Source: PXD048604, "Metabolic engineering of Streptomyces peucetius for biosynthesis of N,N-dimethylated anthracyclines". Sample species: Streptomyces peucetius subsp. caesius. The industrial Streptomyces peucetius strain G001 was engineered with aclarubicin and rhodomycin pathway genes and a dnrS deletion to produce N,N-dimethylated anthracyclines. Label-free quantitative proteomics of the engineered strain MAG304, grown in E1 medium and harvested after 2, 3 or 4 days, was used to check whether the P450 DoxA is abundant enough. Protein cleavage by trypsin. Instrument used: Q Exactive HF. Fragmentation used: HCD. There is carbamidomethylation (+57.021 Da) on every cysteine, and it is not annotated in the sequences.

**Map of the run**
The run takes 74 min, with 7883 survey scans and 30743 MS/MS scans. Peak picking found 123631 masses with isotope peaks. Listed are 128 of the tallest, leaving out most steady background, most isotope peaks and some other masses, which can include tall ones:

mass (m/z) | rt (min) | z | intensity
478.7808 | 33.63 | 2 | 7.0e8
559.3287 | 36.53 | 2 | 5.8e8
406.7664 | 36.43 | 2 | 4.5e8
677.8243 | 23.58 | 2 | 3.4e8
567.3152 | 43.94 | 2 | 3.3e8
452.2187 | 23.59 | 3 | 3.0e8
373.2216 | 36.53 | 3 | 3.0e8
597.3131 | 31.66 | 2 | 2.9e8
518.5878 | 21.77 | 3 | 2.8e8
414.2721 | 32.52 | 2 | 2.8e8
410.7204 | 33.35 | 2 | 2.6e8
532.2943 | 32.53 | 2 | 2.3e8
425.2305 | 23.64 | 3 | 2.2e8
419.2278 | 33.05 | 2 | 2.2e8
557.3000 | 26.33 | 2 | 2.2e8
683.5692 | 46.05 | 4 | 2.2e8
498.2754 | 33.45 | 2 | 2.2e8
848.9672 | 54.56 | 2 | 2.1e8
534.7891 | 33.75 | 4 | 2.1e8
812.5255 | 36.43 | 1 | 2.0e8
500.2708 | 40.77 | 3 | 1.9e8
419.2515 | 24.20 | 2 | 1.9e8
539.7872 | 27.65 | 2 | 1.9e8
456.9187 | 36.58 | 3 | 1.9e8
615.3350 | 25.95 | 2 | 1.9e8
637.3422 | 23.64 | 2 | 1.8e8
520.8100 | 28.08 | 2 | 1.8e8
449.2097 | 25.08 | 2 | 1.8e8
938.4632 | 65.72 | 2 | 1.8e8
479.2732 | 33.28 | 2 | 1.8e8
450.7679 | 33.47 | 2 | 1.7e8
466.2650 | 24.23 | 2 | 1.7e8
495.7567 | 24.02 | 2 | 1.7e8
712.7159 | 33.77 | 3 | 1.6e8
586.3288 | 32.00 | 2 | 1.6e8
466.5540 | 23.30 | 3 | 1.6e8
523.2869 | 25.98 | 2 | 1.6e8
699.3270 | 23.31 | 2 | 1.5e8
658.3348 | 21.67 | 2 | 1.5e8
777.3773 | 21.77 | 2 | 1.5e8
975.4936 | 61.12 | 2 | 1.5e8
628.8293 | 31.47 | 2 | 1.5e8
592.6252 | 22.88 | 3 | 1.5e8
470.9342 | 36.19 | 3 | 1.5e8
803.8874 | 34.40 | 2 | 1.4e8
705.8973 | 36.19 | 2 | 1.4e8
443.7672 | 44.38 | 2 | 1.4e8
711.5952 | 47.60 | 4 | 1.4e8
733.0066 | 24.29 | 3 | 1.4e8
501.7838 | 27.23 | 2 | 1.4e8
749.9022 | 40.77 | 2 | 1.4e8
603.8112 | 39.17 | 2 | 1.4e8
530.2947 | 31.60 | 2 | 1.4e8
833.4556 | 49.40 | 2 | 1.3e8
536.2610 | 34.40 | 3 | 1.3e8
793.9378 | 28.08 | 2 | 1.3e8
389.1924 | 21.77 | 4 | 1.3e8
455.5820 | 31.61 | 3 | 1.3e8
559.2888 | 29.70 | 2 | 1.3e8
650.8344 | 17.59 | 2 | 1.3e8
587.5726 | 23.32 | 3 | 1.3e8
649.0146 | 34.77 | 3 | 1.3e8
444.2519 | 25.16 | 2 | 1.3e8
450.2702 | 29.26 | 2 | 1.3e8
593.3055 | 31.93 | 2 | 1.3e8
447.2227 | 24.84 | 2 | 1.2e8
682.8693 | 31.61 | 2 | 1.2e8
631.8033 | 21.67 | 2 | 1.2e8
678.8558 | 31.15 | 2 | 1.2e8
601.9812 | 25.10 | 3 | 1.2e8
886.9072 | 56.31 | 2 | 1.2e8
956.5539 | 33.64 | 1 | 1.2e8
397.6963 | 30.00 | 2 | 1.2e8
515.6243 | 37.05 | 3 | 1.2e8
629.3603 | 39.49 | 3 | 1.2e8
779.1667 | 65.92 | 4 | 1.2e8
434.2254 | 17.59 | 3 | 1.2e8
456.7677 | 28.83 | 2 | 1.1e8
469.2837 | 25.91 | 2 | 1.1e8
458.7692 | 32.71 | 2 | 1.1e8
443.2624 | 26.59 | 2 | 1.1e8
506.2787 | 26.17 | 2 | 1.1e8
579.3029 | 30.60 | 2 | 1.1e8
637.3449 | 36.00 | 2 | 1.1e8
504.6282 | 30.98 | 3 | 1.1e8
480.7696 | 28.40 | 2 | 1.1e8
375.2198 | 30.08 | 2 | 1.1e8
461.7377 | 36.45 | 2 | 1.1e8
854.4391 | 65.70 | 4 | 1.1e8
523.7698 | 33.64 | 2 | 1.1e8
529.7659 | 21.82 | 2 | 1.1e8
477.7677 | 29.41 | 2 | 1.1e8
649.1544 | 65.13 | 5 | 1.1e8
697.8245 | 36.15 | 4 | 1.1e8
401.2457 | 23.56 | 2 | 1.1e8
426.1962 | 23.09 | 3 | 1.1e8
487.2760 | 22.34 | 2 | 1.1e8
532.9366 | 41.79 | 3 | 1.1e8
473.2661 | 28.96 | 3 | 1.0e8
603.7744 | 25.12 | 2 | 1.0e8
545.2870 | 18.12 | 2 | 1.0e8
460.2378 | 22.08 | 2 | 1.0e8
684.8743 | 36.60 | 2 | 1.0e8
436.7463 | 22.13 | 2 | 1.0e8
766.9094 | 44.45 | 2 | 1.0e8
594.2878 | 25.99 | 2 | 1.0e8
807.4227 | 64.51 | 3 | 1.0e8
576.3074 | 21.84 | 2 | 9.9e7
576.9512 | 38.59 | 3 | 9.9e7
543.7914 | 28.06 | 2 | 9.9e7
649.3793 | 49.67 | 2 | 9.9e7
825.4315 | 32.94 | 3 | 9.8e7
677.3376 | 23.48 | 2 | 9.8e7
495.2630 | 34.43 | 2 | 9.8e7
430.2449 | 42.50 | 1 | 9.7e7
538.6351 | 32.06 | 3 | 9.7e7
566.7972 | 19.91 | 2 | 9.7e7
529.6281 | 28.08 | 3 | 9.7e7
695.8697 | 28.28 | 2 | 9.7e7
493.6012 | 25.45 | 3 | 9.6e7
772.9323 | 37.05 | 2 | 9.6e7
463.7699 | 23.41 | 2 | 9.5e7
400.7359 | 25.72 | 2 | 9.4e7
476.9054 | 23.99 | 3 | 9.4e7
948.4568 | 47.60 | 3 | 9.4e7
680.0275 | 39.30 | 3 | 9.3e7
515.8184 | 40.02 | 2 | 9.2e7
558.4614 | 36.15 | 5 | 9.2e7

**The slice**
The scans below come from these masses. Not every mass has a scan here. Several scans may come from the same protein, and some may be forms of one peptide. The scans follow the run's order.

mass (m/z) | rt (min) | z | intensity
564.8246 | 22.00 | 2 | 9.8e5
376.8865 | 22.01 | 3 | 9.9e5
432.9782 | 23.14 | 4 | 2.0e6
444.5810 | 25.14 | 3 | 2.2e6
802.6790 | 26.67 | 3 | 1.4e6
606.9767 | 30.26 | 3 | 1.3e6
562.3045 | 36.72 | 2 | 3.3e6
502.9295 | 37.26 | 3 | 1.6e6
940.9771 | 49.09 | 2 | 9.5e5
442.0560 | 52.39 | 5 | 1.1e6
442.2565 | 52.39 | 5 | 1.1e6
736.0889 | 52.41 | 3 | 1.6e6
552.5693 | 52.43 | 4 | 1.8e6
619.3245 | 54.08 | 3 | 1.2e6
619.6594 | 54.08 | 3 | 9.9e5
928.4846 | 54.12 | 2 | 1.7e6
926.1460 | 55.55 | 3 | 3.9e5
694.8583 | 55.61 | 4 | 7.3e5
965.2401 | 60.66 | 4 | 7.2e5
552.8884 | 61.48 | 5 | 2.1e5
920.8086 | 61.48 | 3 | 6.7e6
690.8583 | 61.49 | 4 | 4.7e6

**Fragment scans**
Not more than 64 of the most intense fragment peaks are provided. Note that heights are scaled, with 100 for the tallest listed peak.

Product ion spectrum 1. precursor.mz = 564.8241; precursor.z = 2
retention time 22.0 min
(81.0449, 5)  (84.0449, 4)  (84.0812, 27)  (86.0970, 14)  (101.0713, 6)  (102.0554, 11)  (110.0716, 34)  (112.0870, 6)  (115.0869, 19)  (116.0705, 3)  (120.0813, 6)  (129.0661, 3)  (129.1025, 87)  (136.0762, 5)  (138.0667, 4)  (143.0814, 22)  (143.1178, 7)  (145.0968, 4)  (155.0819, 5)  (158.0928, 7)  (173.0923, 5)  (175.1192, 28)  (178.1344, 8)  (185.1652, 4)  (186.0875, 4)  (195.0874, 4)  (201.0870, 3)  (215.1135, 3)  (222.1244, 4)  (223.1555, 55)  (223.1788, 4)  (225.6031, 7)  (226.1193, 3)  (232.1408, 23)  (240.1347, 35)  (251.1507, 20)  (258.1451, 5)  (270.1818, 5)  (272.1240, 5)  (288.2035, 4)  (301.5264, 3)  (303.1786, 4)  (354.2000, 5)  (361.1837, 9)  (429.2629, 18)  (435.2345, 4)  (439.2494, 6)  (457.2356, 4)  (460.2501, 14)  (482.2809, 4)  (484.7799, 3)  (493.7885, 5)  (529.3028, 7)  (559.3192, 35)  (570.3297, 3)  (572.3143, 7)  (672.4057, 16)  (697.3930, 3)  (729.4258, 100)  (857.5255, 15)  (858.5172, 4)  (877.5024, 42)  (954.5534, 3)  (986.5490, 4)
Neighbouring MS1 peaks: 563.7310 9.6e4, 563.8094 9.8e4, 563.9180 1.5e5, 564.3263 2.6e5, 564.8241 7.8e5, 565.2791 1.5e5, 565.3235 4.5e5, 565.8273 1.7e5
Peptide call: AAEKGIVVEGR
Match confidence: high
From: Cytidylate kinase (cmk, A0ABY6I2Z1)
Annotated peaks:
* 175.1192 = y_1
* 232.1408 = y_2
* 361.1837 = y_3
* 460.2501 = y_4
* 559.3192 = y_5
* 672.4057 = y_6
* 729.4258 = y_7
* 857.5255 = y_8
* 429.2629 = y_8^2
* 493.7885 = y_9^2
* 529.3028 = y_10^2
* 143.0814 = b_2
* 272.1240 = b_3
* 457.2356 = b_5
* 570.3297 = b_6
* 158.0928 = y_1-NH3
* 215.1135 = y_2-NH3
* 484.7799 = y_9-H2O^2
* 115.0869 = a_2
* 173.0923 = int(AE-CO)
* 201.0870 = int(AE)
* 240.1347 = int(EK-H2O)
* 258.1451 = int(EK)
* 270.1818 = int(GIV)
* 84.0449 = imm. E-H2O
* 84.0812 = imm. K-NH3
* 86.0970 = imm. L/I
* 102.0554 = imm. E
* 112.0870 = imm. R-NH3

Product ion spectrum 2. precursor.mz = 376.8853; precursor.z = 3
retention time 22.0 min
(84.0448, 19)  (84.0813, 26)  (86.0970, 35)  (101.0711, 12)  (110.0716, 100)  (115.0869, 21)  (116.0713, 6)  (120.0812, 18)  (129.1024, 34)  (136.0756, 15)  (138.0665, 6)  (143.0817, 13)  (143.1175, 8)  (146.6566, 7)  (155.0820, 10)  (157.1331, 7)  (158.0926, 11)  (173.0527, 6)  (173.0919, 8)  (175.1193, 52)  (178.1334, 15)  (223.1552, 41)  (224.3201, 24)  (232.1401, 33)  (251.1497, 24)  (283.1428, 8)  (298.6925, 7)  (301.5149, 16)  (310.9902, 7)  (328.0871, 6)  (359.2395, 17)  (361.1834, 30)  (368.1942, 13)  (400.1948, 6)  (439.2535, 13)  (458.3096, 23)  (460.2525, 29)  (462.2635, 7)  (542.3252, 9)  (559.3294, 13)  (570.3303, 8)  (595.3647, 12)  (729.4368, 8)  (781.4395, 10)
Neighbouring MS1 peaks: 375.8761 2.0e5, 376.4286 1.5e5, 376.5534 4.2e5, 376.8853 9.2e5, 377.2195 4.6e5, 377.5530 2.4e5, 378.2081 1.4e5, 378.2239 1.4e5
Same neutral mass as scan 1, in a different charge state and at about the same time. Shared peaks include that scan's b_2, b_6, y_1, y_2, y_3, y_4, y_5 and y_7.
Peptide call: AAEKGIVVEGR
Match confidence: high
From: Cytidylate kinase (cmk, A0ABY6I2Z1)
Annotated peaks:
* 175.1193 = y_1
* 232.1401 = y_2
* 361.1834 = y_3
* 460.2525 = y_4
* 559.3294 = y_5
* 729.4368 = y_7
* 143.0817 = b_2
* 570.3303 = b_6
* 158.0926 = y_1-NH3
* 115.0869 = a_2
* 84.0448 = imm. E-H2O
* 84.0813 = imm. K-NH3
* 86.0970 = imm. L/I

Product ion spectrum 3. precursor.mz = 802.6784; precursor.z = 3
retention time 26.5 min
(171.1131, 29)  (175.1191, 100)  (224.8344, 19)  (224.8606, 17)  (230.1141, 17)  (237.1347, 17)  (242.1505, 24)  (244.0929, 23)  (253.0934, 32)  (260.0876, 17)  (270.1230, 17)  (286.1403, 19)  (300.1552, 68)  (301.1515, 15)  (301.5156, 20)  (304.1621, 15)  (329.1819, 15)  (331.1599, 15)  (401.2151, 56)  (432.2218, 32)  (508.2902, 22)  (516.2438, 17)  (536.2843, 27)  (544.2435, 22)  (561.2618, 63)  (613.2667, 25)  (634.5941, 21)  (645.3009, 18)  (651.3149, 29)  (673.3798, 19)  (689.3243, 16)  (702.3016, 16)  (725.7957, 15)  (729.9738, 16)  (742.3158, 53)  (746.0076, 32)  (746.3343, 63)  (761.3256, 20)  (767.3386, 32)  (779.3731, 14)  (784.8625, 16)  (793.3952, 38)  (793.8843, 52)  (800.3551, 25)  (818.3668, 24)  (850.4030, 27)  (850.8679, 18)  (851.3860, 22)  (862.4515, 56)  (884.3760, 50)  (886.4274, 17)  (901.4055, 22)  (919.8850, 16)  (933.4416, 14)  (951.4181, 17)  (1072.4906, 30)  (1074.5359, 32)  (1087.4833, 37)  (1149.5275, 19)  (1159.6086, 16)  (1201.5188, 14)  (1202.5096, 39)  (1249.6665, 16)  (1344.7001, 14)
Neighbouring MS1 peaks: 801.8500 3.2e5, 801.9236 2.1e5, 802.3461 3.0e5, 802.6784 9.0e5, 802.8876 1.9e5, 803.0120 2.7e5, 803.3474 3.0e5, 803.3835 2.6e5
Peptide call: no confident match
Part of the spectrum fits: SGDAAEGEAIADDPER (2+, m/z 801.85): y_1 175.1191, b_3 260.0876, y_2 304.1621, y_3 401.2151, y_4 516.2438, y_6 702.3016, y_8 886.4274, y_10 1072.4906

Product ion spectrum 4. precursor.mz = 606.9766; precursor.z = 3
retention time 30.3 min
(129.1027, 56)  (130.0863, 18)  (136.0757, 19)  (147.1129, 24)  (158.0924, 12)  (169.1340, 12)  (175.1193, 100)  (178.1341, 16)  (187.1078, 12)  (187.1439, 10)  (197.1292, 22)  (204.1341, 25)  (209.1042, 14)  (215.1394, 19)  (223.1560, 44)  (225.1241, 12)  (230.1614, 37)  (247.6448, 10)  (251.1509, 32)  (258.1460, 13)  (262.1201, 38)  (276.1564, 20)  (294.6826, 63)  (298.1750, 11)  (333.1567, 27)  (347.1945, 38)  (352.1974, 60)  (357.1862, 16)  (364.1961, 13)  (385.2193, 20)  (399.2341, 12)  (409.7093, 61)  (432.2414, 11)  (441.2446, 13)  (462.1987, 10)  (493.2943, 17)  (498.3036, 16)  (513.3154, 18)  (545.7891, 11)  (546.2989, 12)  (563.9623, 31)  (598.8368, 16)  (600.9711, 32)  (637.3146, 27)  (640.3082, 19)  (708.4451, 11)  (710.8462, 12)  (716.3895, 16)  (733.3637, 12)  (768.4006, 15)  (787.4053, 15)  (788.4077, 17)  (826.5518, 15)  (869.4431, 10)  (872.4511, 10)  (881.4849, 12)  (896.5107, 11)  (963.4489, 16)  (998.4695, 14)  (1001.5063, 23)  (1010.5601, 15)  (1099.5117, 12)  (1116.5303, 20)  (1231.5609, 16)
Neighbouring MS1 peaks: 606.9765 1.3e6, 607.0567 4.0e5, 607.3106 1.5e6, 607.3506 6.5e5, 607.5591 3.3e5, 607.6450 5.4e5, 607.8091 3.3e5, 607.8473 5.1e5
Peptide call: no reliable match

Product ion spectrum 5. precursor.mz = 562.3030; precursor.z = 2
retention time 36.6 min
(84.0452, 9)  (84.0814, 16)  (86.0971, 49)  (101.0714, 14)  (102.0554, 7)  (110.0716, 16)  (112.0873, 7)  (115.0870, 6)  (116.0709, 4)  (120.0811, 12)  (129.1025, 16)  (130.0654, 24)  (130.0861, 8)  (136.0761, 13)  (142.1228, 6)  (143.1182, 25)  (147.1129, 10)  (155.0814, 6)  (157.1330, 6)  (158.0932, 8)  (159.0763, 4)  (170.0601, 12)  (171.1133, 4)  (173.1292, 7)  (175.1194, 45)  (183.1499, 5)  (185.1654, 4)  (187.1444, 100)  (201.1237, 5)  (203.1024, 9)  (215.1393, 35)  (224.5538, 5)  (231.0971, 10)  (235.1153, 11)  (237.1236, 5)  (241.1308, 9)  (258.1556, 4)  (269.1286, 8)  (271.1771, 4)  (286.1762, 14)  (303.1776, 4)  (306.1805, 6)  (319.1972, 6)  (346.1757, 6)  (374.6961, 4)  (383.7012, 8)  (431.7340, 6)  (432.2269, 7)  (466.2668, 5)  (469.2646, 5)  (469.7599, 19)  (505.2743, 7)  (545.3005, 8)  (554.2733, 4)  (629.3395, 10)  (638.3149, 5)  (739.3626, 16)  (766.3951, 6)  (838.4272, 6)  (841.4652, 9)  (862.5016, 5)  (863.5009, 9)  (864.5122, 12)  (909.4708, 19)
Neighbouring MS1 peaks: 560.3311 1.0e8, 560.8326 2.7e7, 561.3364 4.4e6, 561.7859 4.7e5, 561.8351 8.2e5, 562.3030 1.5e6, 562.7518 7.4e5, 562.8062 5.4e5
Peptide call: TIAVTGDFTAK
Match confidence: high
From: ABC transporter permease (OGH68_14375, A0ABY6I8I8)
Annotated peaks:
* 147.1129 = y_1
* 319.1972 = y_3
* 466.2668 = y_4
* 638.3149 = y_6
* 739.3626 = y_7
* 838.4272 = y_8
* 909.4708 = y_9
* 215.1393 = b_2
* 286.1762 = b_3
* 129.1025 = y_1-H2O
* 130.0861 = y_1-NH3
* 201.1237 = y_2-NH3
* 187.1444 = a_2
* 84.0814 = imm. K-NH3
* 86.0971 = imm. L/I
* 120.0811 = imm. F

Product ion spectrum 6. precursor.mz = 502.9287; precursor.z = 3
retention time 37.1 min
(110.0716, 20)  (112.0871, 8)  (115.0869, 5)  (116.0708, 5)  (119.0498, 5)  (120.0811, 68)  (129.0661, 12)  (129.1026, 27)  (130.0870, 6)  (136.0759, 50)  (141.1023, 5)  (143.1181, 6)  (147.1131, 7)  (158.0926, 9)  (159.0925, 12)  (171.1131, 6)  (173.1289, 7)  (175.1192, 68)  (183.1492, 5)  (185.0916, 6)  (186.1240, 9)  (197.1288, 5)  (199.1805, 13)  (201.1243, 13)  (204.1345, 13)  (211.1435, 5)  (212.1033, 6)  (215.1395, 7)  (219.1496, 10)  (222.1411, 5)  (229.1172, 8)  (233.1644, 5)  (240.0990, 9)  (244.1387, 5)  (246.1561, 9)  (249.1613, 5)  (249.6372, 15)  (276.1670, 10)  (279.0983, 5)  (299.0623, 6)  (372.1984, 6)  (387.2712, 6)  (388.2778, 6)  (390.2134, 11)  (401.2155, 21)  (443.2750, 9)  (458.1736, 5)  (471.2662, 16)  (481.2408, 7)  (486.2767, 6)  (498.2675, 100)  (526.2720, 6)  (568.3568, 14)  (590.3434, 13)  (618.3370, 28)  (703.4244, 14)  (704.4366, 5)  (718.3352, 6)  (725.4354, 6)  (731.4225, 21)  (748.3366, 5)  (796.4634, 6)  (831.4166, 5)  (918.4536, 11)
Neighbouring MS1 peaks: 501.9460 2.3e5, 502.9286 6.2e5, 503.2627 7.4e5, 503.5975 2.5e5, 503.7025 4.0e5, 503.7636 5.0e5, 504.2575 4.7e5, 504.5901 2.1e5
Peptide call: SRQVFLYDPPER
Match confidence: high
Annotated peaks:
* 175.1192 = y_1
* 401.2155 = y_3
* 498.2675 = y_4
* 249.6372 = y_4^2
* 244.1387 = b_2
* 372.1984 = b_3
* 471.2662 = b_4
* 618.3370 = b_5
* 731.4225 = b_6
* 158.0926 = y_1-NH3
* 481.2408 = y_4-NH3
* 443.2750 = a_4
* 590.3434 = a_5
* 703.4244 = a_6
* 279.0983 = int(YD)
* 112.0871 = imm. R-NH3
* 120.0811 = imm. F
* 136.0759 = imm. Y

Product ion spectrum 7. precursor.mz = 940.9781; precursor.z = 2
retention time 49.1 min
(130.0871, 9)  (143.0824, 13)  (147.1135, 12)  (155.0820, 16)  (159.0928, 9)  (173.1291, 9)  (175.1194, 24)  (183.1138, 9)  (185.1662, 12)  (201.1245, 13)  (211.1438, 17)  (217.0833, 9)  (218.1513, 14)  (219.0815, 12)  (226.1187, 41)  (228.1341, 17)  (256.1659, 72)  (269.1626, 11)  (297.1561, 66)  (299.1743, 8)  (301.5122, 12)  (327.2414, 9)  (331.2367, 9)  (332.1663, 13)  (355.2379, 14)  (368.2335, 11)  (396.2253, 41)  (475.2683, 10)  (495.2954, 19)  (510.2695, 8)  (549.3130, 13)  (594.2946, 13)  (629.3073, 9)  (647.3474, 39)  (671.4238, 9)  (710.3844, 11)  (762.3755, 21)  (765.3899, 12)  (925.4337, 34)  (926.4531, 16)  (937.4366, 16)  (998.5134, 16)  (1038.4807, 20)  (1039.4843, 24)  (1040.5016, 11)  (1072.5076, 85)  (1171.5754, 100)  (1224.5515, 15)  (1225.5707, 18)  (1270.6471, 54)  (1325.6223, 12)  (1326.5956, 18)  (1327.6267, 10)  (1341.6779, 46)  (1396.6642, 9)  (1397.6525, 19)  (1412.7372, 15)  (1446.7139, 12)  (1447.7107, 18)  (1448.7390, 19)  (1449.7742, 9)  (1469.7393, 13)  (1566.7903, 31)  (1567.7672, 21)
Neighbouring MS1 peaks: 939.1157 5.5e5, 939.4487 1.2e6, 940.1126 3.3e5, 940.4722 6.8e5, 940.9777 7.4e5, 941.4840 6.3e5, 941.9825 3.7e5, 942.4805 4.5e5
Peptide call: VTNPGAAVVFYDTATAQR
Match confidence: high
From: ABC transporter permease (OGH68_14375, A0ABY6I8I8)
Annotated peaks:
* 175.1194 = y_1
* 475.2683 = y_4
* 647.3474 = y_6
* 762.3755 = y_7
* 925.4337 = y_8
* 1072.5076 = y_9
* 1171.5754 = y_10
* 1270.6471 = y_11
* 1341.6779 = y_12
* 1469.7393 = y_14
* 1566.7903 = y_15
* 201.1245 = b_2
* 710.3844 = b_8
* 183.1138 = b_2-H2O
* 297.1561 = b_3-H2O
* 594.2946 = b_7-NH3
* 173.1291 = a_2
* 143.0824 = int(AA)
* 155.0820 = int(PG)
* 217.0833 = int(DT)
* 226.1187 = int(PGA)
* 299.1743 = int(GAAV)
* 396.2253 = int(PGAAV)
* 495.2954 = int(PGAAVV)

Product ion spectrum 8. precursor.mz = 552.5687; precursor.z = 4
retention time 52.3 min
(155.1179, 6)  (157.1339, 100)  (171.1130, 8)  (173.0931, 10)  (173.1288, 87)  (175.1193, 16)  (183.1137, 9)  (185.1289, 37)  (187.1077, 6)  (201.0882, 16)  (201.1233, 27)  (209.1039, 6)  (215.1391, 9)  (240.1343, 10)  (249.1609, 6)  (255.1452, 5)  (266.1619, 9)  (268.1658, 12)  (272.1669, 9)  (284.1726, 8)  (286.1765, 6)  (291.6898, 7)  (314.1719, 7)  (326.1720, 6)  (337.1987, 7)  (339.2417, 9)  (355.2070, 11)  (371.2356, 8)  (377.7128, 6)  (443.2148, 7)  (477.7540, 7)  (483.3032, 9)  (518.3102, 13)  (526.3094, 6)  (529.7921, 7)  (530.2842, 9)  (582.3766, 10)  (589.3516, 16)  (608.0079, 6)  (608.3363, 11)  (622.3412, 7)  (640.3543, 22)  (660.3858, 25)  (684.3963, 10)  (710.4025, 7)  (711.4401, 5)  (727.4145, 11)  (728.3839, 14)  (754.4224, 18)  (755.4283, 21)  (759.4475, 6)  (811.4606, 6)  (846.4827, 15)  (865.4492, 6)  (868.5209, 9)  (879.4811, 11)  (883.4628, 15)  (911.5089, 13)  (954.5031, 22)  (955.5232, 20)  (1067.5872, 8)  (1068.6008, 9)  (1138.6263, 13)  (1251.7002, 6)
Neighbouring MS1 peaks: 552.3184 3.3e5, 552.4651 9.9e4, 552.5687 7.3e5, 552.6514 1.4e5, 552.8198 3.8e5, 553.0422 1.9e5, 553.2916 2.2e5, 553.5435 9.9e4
Peptide call: ALTVAELEKLAIAEGDVKAHK isolated at M+1
Match confidence: high
Annotated peaks:
* 284.1726 = y_2
* 355.2070 = y_3
* 483.3032 = y_4
* 582.3766 = y_5
* 291.6898 = y_5^2
* 754.4224 = y_7
* 377.7128 = y_7^2
* 883.4628 = y_8
* 954.5031 = y_9
* 477.7540 = y_9^2
* 1067.5872 = y_10
* 1138.6263 = y_11
* 1251.7002 = y_12
* 811.4606 = y_15^2
* 911.5089 = y_17^2
* 608.0079 = y_17^3
* 185.1289 = b_2
* 286.1765 = b_3
* 755.4283 = b_15^2
* 266.1619 = y_2-H2O
* 337.1987 = y_3-H2O
* 865.4492 = y_8-H2O
* 268.1658 = b_3-H2O
* 526.3094 = b_10-NH3^2
* 157.1339 = a_2
* 171.1130 = int(VA)
* 173.0931 = int(AE-CO)
* 173.1288 = int(TV-CO)
* 183.1137 = int(TV-H2O)
* 201.0882 = int(AE)
* 201.1233 = int(TV)
* 209.1039 = int(AH)
* 215.1391 = int(LT)
* 314.1719 = int(AEL)
* 443.2148 = int(AELE)

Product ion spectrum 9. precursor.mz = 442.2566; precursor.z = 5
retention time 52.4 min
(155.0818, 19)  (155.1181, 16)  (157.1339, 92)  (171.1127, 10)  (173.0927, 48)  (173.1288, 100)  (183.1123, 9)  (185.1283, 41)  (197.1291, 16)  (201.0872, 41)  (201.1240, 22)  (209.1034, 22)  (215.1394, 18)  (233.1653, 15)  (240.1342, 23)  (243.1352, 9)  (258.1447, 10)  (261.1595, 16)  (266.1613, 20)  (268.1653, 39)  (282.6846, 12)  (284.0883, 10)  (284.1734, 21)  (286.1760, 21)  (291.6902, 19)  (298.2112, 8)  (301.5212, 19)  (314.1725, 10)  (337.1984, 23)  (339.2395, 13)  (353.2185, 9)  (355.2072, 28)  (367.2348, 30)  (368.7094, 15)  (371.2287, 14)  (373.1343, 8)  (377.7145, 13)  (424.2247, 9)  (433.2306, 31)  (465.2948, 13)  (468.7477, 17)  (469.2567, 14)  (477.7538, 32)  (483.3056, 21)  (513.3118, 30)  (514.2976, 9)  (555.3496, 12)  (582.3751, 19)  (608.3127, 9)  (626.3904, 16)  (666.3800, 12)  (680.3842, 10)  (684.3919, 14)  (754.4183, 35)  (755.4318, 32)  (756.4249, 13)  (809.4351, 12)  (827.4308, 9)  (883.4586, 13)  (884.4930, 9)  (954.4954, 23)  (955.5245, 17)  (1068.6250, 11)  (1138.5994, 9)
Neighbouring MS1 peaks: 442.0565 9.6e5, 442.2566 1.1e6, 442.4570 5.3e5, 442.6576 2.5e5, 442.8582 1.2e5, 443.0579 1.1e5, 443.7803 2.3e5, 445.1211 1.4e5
Peptide call: ALTVAELEKLAIAEGDVKAHK isolated at M+1
Match confidence: high
Annotated peaks:
* 284.1734 = y_2
* 355.2072 = y_3
* 483.3056 = y_4
* 582.3751 = y_5
* 291.6902 = y_5^2
* 754.4183 = y_7
* 377.7145 = y_7^2
* 883.4586 = y_8
* 954.4954 = y_9
* 477.7538 = y_9^2
* 1138.5994 = y_11
* 185.1283 = b_2
* 286.1760 = b_3
* 1068.6250 = b_10
* 755.4318 = b_15^2
* 266.1613 = y_2-H2O
* 337.1984 = y_3-H2O
* 465.2948 = y_4-H2O
* 368.7094 = y_7-H2O^2
* 433.2306 = y_8-H2O^2
* 468.7477 = y_9-H2O^2
* 268.1653 = b_3-H2O
* 367.2348 = b_4-H2O
* 680.3842 = b_7-H2O
* 809.4351 = b_8-H2O
* 157.1339 = a_2
* 171.1127 = int(VA)
* 173.0927 = int(AE-CO)
* 173.1288 = int(TV-CO)
* 183.1123 = int(TV-H2O)
* 197.1291 = int(LT-H2O)
* 201.0872 = int(AE)
* 201.1240 = int(TV)
* 209.1034 = int(AH)
* 215.1394 = int(LT)
* 240.1342 = int(EK-H2O)
* 243.1352 = int(EL)
* 258.1447 = int(EK)
* 298.2112 = int(LAI)
* 314.1725 = int(AEL)
* 353.2185 = int(LEK-H2O)
* 371.2287 = int(LEK)
* 373.1343 = int(AEGD)

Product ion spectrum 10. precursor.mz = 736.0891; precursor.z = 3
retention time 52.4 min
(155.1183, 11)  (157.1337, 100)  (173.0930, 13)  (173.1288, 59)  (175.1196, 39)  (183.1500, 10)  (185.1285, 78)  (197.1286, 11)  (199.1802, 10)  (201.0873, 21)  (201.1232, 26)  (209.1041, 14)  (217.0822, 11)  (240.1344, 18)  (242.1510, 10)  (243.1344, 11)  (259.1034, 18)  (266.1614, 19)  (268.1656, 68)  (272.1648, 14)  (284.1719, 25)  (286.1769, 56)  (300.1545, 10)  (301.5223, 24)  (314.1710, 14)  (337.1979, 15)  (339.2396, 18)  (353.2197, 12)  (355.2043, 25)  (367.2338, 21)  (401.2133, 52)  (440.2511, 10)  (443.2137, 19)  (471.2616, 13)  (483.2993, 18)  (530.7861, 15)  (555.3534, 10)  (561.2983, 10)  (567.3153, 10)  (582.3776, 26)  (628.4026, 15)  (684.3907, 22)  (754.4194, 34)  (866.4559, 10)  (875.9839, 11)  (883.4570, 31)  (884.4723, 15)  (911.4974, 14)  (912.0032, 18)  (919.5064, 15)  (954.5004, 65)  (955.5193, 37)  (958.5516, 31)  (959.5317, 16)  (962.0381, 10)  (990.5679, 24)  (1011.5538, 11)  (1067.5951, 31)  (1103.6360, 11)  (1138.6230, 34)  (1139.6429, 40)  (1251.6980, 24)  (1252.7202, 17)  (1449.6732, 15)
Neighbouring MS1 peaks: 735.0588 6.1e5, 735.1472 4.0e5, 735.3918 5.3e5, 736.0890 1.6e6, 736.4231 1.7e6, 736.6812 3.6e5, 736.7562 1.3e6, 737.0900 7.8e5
Peptide call: ALTVAELEKLAIAEGDVKAHK
Match confidence: high
Annotated peaks:
* 284.1719 = y_2
* 355.2043 = y_3
* 483.2993 = y_4
* 242.1510 = y_4^2
* 582.3776 = y_5
* 754.4194 = y_7
* 883.4570 = y_8
* 954.5004 = y_9
* 1067.5951 = y_10
* 1138.6230 = y_11
* 1251.6980 = y_12
* 875.9839 = y_16^2
* 911.4974 = y_17^2
* 1011.5538 = y_19^2
* 185.1285 = b_2
* 286.1769 = b_3
* 1139.6429 = b_11
* 1252.7202 = b_12
* 962.0381 = b_19^2
* 266.1614 = y_2-H2O
* 337.1979 = y_3-H2O
* 561.2983 = y_11-NH3^2
* 268.1656 = b_3-H2O
* 367.2338 = b_4-H2O
* 567.3153 = b_6-H2O
* 157.1337 = a_2
* 173.0930 = int(AE-CO)
* 173.1288 = int(TV-CO)
* 201.0873 = int(AE)
* 201.1232 = int(TV)
* 209.1041 = int(AH)
* 243.1344 = int(EL)
* 300.1545 = int(VAE)
* 314.1710 = int(AEL)
* 443.2137 = int(AELE)
* 912.0032 = y_17^2 isotope

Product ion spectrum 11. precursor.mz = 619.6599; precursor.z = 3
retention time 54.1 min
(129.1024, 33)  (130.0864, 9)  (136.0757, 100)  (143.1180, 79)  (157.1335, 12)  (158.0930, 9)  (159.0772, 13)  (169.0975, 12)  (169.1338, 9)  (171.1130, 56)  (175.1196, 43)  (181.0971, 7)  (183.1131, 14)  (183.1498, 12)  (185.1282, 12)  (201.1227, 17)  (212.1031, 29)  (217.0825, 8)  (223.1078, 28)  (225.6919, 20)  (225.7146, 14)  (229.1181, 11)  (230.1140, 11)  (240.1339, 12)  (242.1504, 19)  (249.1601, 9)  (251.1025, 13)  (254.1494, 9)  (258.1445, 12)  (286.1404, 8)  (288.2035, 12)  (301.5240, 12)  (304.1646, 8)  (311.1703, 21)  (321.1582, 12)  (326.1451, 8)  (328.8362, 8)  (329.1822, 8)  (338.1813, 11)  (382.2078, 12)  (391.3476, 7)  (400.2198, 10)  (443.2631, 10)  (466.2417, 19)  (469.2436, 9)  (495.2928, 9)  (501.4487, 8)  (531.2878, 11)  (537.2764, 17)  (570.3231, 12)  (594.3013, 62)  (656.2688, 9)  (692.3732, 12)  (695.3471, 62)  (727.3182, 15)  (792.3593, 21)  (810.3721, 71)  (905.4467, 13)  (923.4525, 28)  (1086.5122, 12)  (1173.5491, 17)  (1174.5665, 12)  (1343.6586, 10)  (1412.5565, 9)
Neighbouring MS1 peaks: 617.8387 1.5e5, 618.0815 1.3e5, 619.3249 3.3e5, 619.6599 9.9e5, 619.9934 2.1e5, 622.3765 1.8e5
Peptide call: AVASALGLSYLDTGAQYR isolated at M+1
Match confidence: high
From: Cytidylate kinase (cmk, A0ABY6I2Z1)
Annotated peaks:
* 175.1196 = y_1
* 338.1813 = y_2
* 466.2417 = y_3
* 537.2764 = y_4
* 594.3013 = y_5
* 695.3471 = y_6
* 810.3721 = y_7
* 923.4525 = y_8
* 1086.5122 = y_9
* 1173.5491 = y_10
* 1343.6586 = y_12
* 171.1130 = b_2
* 242.1504 = b_3
* 329.1822 = b_4
* 400.2198 = b_5
* 570.3231 = b_7
* 158.0930 = y_1-NH3
* 321.1582 = y_2-NH3
* 792.3593 = y_7-H2O
* 905.4467 = y_8-H2O
* 311.1703 = b_4-H2O
* 382.2078 = b_5-H2O
* 495.2928 = b_6-H2O
* 143.1180 = a_2
* 157.1335 = int(AL-CO)
* 159.0772 = int(AS)
* 183.1131 = int(LS-H2O)
* 185.1282 = int(AL)
* 201.1227 = int(LS)
* 212.1031 = int(ASA-H2O)
* 217.0825 = int(DT)
* 223.1078 = int(SY-CO)
* 229.1181 = int(LD)
* 230.1140 = int(ASA)
* 240.1339 = int(VAS-H2O)
* 251.1025 = int(SY)
* 258.1445 = int(VAS)
* 136.0757 = imm. Y

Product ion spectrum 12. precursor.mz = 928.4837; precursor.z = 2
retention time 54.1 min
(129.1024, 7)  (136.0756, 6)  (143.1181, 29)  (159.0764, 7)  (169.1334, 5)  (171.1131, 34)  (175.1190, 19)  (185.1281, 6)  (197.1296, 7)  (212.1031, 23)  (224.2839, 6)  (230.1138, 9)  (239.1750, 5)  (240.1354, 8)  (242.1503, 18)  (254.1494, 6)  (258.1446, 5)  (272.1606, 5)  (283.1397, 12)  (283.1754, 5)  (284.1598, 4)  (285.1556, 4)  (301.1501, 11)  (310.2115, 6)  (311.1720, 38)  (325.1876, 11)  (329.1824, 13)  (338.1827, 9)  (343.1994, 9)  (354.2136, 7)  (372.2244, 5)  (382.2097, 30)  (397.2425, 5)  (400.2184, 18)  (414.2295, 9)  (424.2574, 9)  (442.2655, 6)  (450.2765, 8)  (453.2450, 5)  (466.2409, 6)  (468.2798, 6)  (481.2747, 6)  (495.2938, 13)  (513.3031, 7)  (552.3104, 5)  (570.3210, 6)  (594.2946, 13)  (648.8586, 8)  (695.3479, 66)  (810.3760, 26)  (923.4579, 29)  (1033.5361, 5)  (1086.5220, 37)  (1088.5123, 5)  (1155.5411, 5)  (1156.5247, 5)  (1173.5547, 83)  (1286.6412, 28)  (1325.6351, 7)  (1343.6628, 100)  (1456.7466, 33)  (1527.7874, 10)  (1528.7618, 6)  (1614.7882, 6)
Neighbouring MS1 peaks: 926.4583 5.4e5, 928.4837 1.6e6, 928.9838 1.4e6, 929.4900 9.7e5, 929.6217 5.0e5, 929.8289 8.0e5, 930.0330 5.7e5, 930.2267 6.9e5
Peptide call: AVASALGLSYLDTGAQYR
Match confidence: high
From: Cytidylate kinase (cmk, A0ABY6I2Z1)
Annotated peaks:
* 175.1190 = y_1
* 338.1827 = y_2
* 466.2409 = y_3
* 594.2946 = y_5
* 695.3479 = y_6
* 810.3760 = y_7
* 923.4579 = y_8
* 1086.5220 = y_9
* 1173.5547 = y_10
* 1286.6412 = y_11
* 1343.6628 = y_12
* 1456.7466 = y_13
* 1527.7874 = y_14
* 171.1131 = b_2
* 242.1503 = b_3
* 329.1824 = b_4
* 400.2184 = b_5
* 513.3031 = b_6
* 570.3210 = b_7
* 1155.5411 = y_10-H2O
* 1156.5247 = y_10-NH3
* 311.1720 = b_4-H2O
* 382.2097 = b_5-H2O
* 495.2938 = b_6-H2O
* 552.3104 = b_7-H2O
* 143.1181 = a_2
* 372.2244 = a_5
* 159.0764 = int(AS)
* 185.1281 = int(AL)
* 212.1031 = int(ASA-H2O)
* 230.1138 = int(ASA)
* 240.1354 = int(VAS-H2O)
* 254.1494 = int(SAL-H2O)
* 258.1446 = int(VAS)
* 272.1606 = int(SAL)
* 343.1994 = int(ASAL)
* 136.0756 = imm. Y

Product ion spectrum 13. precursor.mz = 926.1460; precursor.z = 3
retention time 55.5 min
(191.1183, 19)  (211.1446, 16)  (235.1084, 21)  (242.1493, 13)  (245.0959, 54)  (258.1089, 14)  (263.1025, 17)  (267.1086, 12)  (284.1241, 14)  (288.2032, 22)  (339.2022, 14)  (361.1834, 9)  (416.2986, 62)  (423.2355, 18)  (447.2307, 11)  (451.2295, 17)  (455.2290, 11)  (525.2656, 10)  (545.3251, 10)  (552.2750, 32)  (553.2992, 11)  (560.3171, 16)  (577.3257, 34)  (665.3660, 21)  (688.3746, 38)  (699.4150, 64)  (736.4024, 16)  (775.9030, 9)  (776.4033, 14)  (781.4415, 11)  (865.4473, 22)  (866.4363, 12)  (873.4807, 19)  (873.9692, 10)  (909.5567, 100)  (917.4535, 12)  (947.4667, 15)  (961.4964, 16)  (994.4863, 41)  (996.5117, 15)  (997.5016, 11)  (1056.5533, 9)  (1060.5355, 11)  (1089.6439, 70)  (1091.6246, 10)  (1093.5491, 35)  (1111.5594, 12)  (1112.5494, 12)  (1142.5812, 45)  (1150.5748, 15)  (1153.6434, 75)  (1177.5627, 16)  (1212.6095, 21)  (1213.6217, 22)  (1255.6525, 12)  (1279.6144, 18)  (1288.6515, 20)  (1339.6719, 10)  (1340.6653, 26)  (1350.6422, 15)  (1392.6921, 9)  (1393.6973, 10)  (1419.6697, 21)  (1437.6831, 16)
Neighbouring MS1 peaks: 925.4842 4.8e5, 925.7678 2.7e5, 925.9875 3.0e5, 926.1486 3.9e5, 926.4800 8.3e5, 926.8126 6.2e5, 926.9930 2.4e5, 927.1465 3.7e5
Peptide call: TAIHEIAEEVGEASWPM[+15.9949]PLPADLRK
Match confidence: fairly high
Annotated peaks:
* 416.2986 = y_3
* 699.4150 = y_6
* 909.5567 = y_8
* 1153.6434 = y_10
* 577.3257 = y_10^2
* 423.2355 = b_4
* 552.2750 = b_5
* 665.3660 = b_6
* 736.4024 = b_7
* 865.4473 = b_8
* 994.4863 = b_9
* 1093.5491 = b_10
* 1150.5748 = b_11
* 1279.6144 = b_12
* 1350.6422 = b_13
* 1437.6831 = b_14
* 1089.6439 = y_10-CH4SO
* 545.3251 = y_10-CH4SO^2
* 947.4667 = y_17-H2O^2
* 1419.6697 = b_14-H2O
* 211.1446 = int(PL)
* 245.0959 = int(PM[+15.9949])
* 258.1089 = int(GEA)
* 267.1086 = int(HE)
* 284.1241 = int(PAD)
* 451.2295 = int(AIHE)
Probably co-isolated: DFAPDAQLQQYGTYSECLGALQSGR (3+, m/z 925.76): b_2 263.1025, y_4 447.2307, y_5 560.3171, y_7 688.3746, y_9 961.4964, y_11 1177.5627

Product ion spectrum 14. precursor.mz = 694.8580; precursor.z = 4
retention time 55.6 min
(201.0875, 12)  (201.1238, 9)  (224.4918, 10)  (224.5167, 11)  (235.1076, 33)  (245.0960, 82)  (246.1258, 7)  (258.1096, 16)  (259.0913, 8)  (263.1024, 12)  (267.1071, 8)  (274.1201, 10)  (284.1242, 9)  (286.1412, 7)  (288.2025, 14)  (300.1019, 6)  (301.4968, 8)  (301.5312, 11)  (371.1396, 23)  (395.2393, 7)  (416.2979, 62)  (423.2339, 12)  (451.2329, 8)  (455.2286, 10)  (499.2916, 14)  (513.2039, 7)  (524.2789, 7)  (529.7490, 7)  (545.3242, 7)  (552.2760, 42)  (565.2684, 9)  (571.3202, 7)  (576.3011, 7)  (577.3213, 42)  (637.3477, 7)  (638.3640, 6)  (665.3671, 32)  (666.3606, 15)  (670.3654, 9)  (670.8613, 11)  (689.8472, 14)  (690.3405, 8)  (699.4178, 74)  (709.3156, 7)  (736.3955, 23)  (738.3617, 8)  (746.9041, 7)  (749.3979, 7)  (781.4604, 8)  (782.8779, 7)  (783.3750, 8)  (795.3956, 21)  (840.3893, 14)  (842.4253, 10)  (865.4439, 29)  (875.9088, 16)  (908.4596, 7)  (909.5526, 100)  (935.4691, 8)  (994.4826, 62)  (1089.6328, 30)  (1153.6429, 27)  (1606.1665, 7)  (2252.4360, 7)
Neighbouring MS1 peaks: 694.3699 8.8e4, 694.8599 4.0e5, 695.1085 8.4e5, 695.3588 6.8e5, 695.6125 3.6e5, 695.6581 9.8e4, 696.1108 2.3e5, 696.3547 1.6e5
The same neutral mass as scan 13, at another charge and at about the same time. Recurring here: scan 13's b_7, b_8, b_9, y_3, y_6, y_8, y_10 and y_10^2.
Peptide call: TAIHEIAEEVGEASWPM[+15.9949]PLPADLRK
Match confidence: high
Annotated peaks:
* 416.2979 = y_3
* 699.4178 = y_6
* 909.5526 = y_8
* 1153.6429 = y_10
* 577.3213 = y_10^2
* 670.3654 = y_11^2
* 749.3979 = y_13^2
* 842.4253 = y_15^2
* 423.2339 = b_4
* 552.2760 = b_5
* 665.3671 = b_6
* 736.3955 = b_7
* 865.4439 = b_8
* 994.4826 = b_9
* 545.3242 = y_10-CH4SO^2
* 638.3640 = y_11-CH4SO^2
* 395.2393 = a_4
* 524.2789 = a_5
* 690.3405 = precursor-H2O^4
* 201.0875 = int(AE)
* 245.0960 = int(PM[+15.9949])
* 246.1258 = int(SW-CO)
* 258.1096 = int(GEA)
* 259.0913 = int(EE)
* 267.1071 = int(HE)
* 274.1201 = int(SW)
* 284.1242 = int(PAD)
* 286.1412 = int(EVG)
* 451.2329 = int(AIHE)
* 455.2286 = int(PM[+15.9949]PL)
* 670.8613 = y_11^2 isotope

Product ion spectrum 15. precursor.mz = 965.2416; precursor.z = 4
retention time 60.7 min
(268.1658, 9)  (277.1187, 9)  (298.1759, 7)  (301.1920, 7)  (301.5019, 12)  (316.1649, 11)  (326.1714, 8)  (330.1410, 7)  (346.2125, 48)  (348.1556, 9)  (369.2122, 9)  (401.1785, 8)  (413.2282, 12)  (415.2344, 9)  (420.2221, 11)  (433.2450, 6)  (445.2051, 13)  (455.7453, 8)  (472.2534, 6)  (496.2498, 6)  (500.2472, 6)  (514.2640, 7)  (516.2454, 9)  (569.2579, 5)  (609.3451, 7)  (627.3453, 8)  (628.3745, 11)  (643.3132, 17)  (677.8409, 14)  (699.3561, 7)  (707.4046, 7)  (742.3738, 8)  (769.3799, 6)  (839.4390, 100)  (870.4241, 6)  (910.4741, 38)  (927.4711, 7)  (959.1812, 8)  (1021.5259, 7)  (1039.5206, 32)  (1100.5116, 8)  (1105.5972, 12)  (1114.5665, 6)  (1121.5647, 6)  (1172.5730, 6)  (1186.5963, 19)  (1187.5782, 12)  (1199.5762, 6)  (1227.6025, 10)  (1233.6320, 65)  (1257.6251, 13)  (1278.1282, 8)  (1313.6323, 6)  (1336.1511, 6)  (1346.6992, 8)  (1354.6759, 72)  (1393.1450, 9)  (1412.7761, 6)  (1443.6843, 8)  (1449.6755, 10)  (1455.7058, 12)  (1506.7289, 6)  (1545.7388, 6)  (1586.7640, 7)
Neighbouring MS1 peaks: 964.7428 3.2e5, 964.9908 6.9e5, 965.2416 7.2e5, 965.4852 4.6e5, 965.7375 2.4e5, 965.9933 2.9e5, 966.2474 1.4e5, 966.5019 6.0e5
Peptide call: VFVVSGGQALIDDTPDGRTELVMTPAFEAPVTETHR isolated at M+2
Match confidence: fairly high
Annotated peaks:
* 413.2282 = y_3
* 643.3132 = y_5
* 742.3738 = y_6
* 839.4390 = y_7
* 420.2221 = y_7^2
* 910.4741 = y_8
* 455.7453 = y_8^2
* 1039.5206 = y_9
* 1186.5963 = y_10
* 1257.6251 = y_11
* 1354.6759 = y_12
* 677.8409 = y_12^2
* 1455.7058 = y_13
* 1586.7640 = y_14
* 1121.5647 = y_20^2
* 1227.6025 = y_22^2
* 1278.1282 = y_23^2
* 1393.1450 = y_25^2
* 1449.6755 = y_26^2
* 346.2125 = b_3
* 1021.5259 = y_9-H2O
* 268.1658 = int(APV)
* 277.1187 = int(FE)
* 298.1759 = int(PVT)
* 316.1649 = int(PAF)
* 330.1410 = int(SGGQ)
* 348.1556 = int(AFE)
* 369.2122 = int(APVT)
* 433.2450 = int(FVVS)
* 445.2051 = int(PAFE)
* 516.2454 = int(PAFEA)

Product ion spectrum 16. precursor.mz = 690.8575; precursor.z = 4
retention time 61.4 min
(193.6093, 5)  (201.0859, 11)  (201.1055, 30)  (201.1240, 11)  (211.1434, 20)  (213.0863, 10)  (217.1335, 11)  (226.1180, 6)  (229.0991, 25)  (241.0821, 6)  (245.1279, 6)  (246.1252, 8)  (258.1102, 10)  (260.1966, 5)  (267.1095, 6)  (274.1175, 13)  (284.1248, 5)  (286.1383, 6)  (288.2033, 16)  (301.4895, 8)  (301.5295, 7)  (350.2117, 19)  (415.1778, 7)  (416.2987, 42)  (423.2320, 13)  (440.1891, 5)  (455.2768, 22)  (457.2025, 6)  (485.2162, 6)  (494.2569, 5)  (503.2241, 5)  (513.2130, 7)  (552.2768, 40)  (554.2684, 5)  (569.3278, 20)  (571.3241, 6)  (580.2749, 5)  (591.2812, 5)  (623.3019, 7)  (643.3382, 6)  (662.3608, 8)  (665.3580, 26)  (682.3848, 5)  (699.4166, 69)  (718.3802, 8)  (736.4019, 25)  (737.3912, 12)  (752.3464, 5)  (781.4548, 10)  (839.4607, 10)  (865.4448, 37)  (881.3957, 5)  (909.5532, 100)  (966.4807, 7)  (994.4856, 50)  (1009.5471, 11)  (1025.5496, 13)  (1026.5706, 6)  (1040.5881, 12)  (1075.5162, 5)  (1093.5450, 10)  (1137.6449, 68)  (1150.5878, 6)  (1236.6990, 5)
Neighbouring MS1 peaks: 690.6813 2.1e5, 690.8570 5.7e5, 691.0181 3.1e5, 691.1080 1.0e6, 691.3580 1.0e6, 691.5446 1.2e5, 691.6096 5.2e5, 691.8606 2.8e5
Compared with scan 14, this peptide measures about 16.00 Da lighter. Shared peaks include that scan's b_5, b_6, b_7, b_8, b_9, y_3, y_6 and y_8. Moved by the same mass, divided by the ion's charge: scan 14's y_10 to 1137.6449, y_10^2 to 569.3278, y_11^2 to 662.3608.
Peptide call: TAIHEIAEEVGEASWPMPLPADLRK
Match confidence: high
Annotated peaks:
* 416.2987 = y_3
* 699.4166 = y_6
* 350.2117 = y_6^2
* 909.5532 = y_8
* 455.2768 = y_8^2
* 1040.5881 = y_9
* 1137.6449 = y_10
* 569.3278 = y_10^2
* 662.3608 = y_11^2
* 423.2320 = b_4
* 552.2768 = b_5
* 665.3580 = b_6
* 736.4019 = b_7
* 865.4448 = b_8
* 994.4856 = b_9
* 1093.5450 = b_10
* 1150.5878 = b_11
* 682.3848 = y_6-NH3
* 718.3802 = b_7-H2O
* 201.0859 = int(AE)
* 201.1055 = int(PM-CO)
* 211.1434 = int(PL)
* 229.0991 = int(PM)
* 246.1252 = int(SW-CO)
* 258.1102 = int(GEA)
* 267.1095 = int(HE)
* 274.1175 = int(SW)
* 284.1248 = int(PAD)
* 286.1383 = int(EVG)
* 415.1778 = int(WPM)

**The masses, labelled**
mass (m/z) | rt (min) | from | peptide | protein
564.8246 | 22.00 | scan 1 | AAEKGIVVEGR | cmk
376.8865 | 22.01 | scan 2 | AAEKGIVVEGR | cmk
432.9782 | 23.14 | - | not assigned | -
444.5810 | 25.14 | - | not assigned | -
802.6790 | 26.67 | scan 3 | not assigned | -
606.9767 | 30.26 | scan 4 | not assigned | -
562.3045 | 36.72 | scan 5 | TIAVTGDFTAK | ABC transporter permease (A0ABY6I8I8)
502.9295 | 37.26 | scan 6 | SRQVFLYDPPER | -
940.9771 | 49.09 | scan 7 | VTNPGAAVVFYDTATAQR | ABC transporter permease (A0ABY6I8I8)
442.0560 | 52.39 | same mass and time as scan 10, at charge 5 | ALTVAELEKLAIAEGDVKAHK | -
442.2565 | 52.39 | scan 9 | ALTVAELEKLAIAEGDVKAHK isolated at M+1 | -
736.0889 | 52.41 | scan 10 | ALTVAELEKLAIAEGDVKAHK | -
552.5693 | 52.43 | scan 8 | ALTVAELEKLAIAEGDVKAHK isolated at M+1 | -
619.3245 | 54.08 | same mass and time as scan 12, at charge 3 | AVASALGLSYLDTGAQYR | cmk
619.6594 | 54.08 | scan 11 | AVASALGLSYLDTGAQYR isolated at M+1 | cmk
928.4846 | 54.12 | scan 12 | AVASALGLSYLDTGAQYR | cmk
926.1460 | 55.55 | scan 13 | TAIHEIAEEVGEASWPM[+15.9949]PLPADLRK | -
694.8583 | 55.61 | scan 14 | TAIHEIAEEVGEASWPM[+15.9949]PLPADLRK | -
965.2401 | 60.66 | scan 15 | VFVVSGGQALIDDTPDGRTELVMTPAFEAPVTETHR isolated at M+2 | -
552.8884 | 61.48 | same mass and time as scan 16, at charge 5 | TAIHEIAEEVGEASWPMPLPADLRK | -
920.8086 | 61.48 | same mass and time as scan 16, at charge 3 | TAIHEIAEEVGEASWPMPLPADLRK | -
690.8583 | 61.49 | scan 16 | TAIHEIAEEVGEASWPMPLPADLRK | -

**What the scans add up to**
- Scans 1, 2, 11 and 12: 2 peptides of Cytidylate kinase (cmk, A0ABY6I2Z1). These scans cover residues 26-43 and 125-135 of its 245 residues.
- Scans 5 and 7: 2 peptides of ABC transporter permease (OGH68_14375, A0ABY6I8I8). These scans cover residues 169-179 and 188-205 of its 858 residues.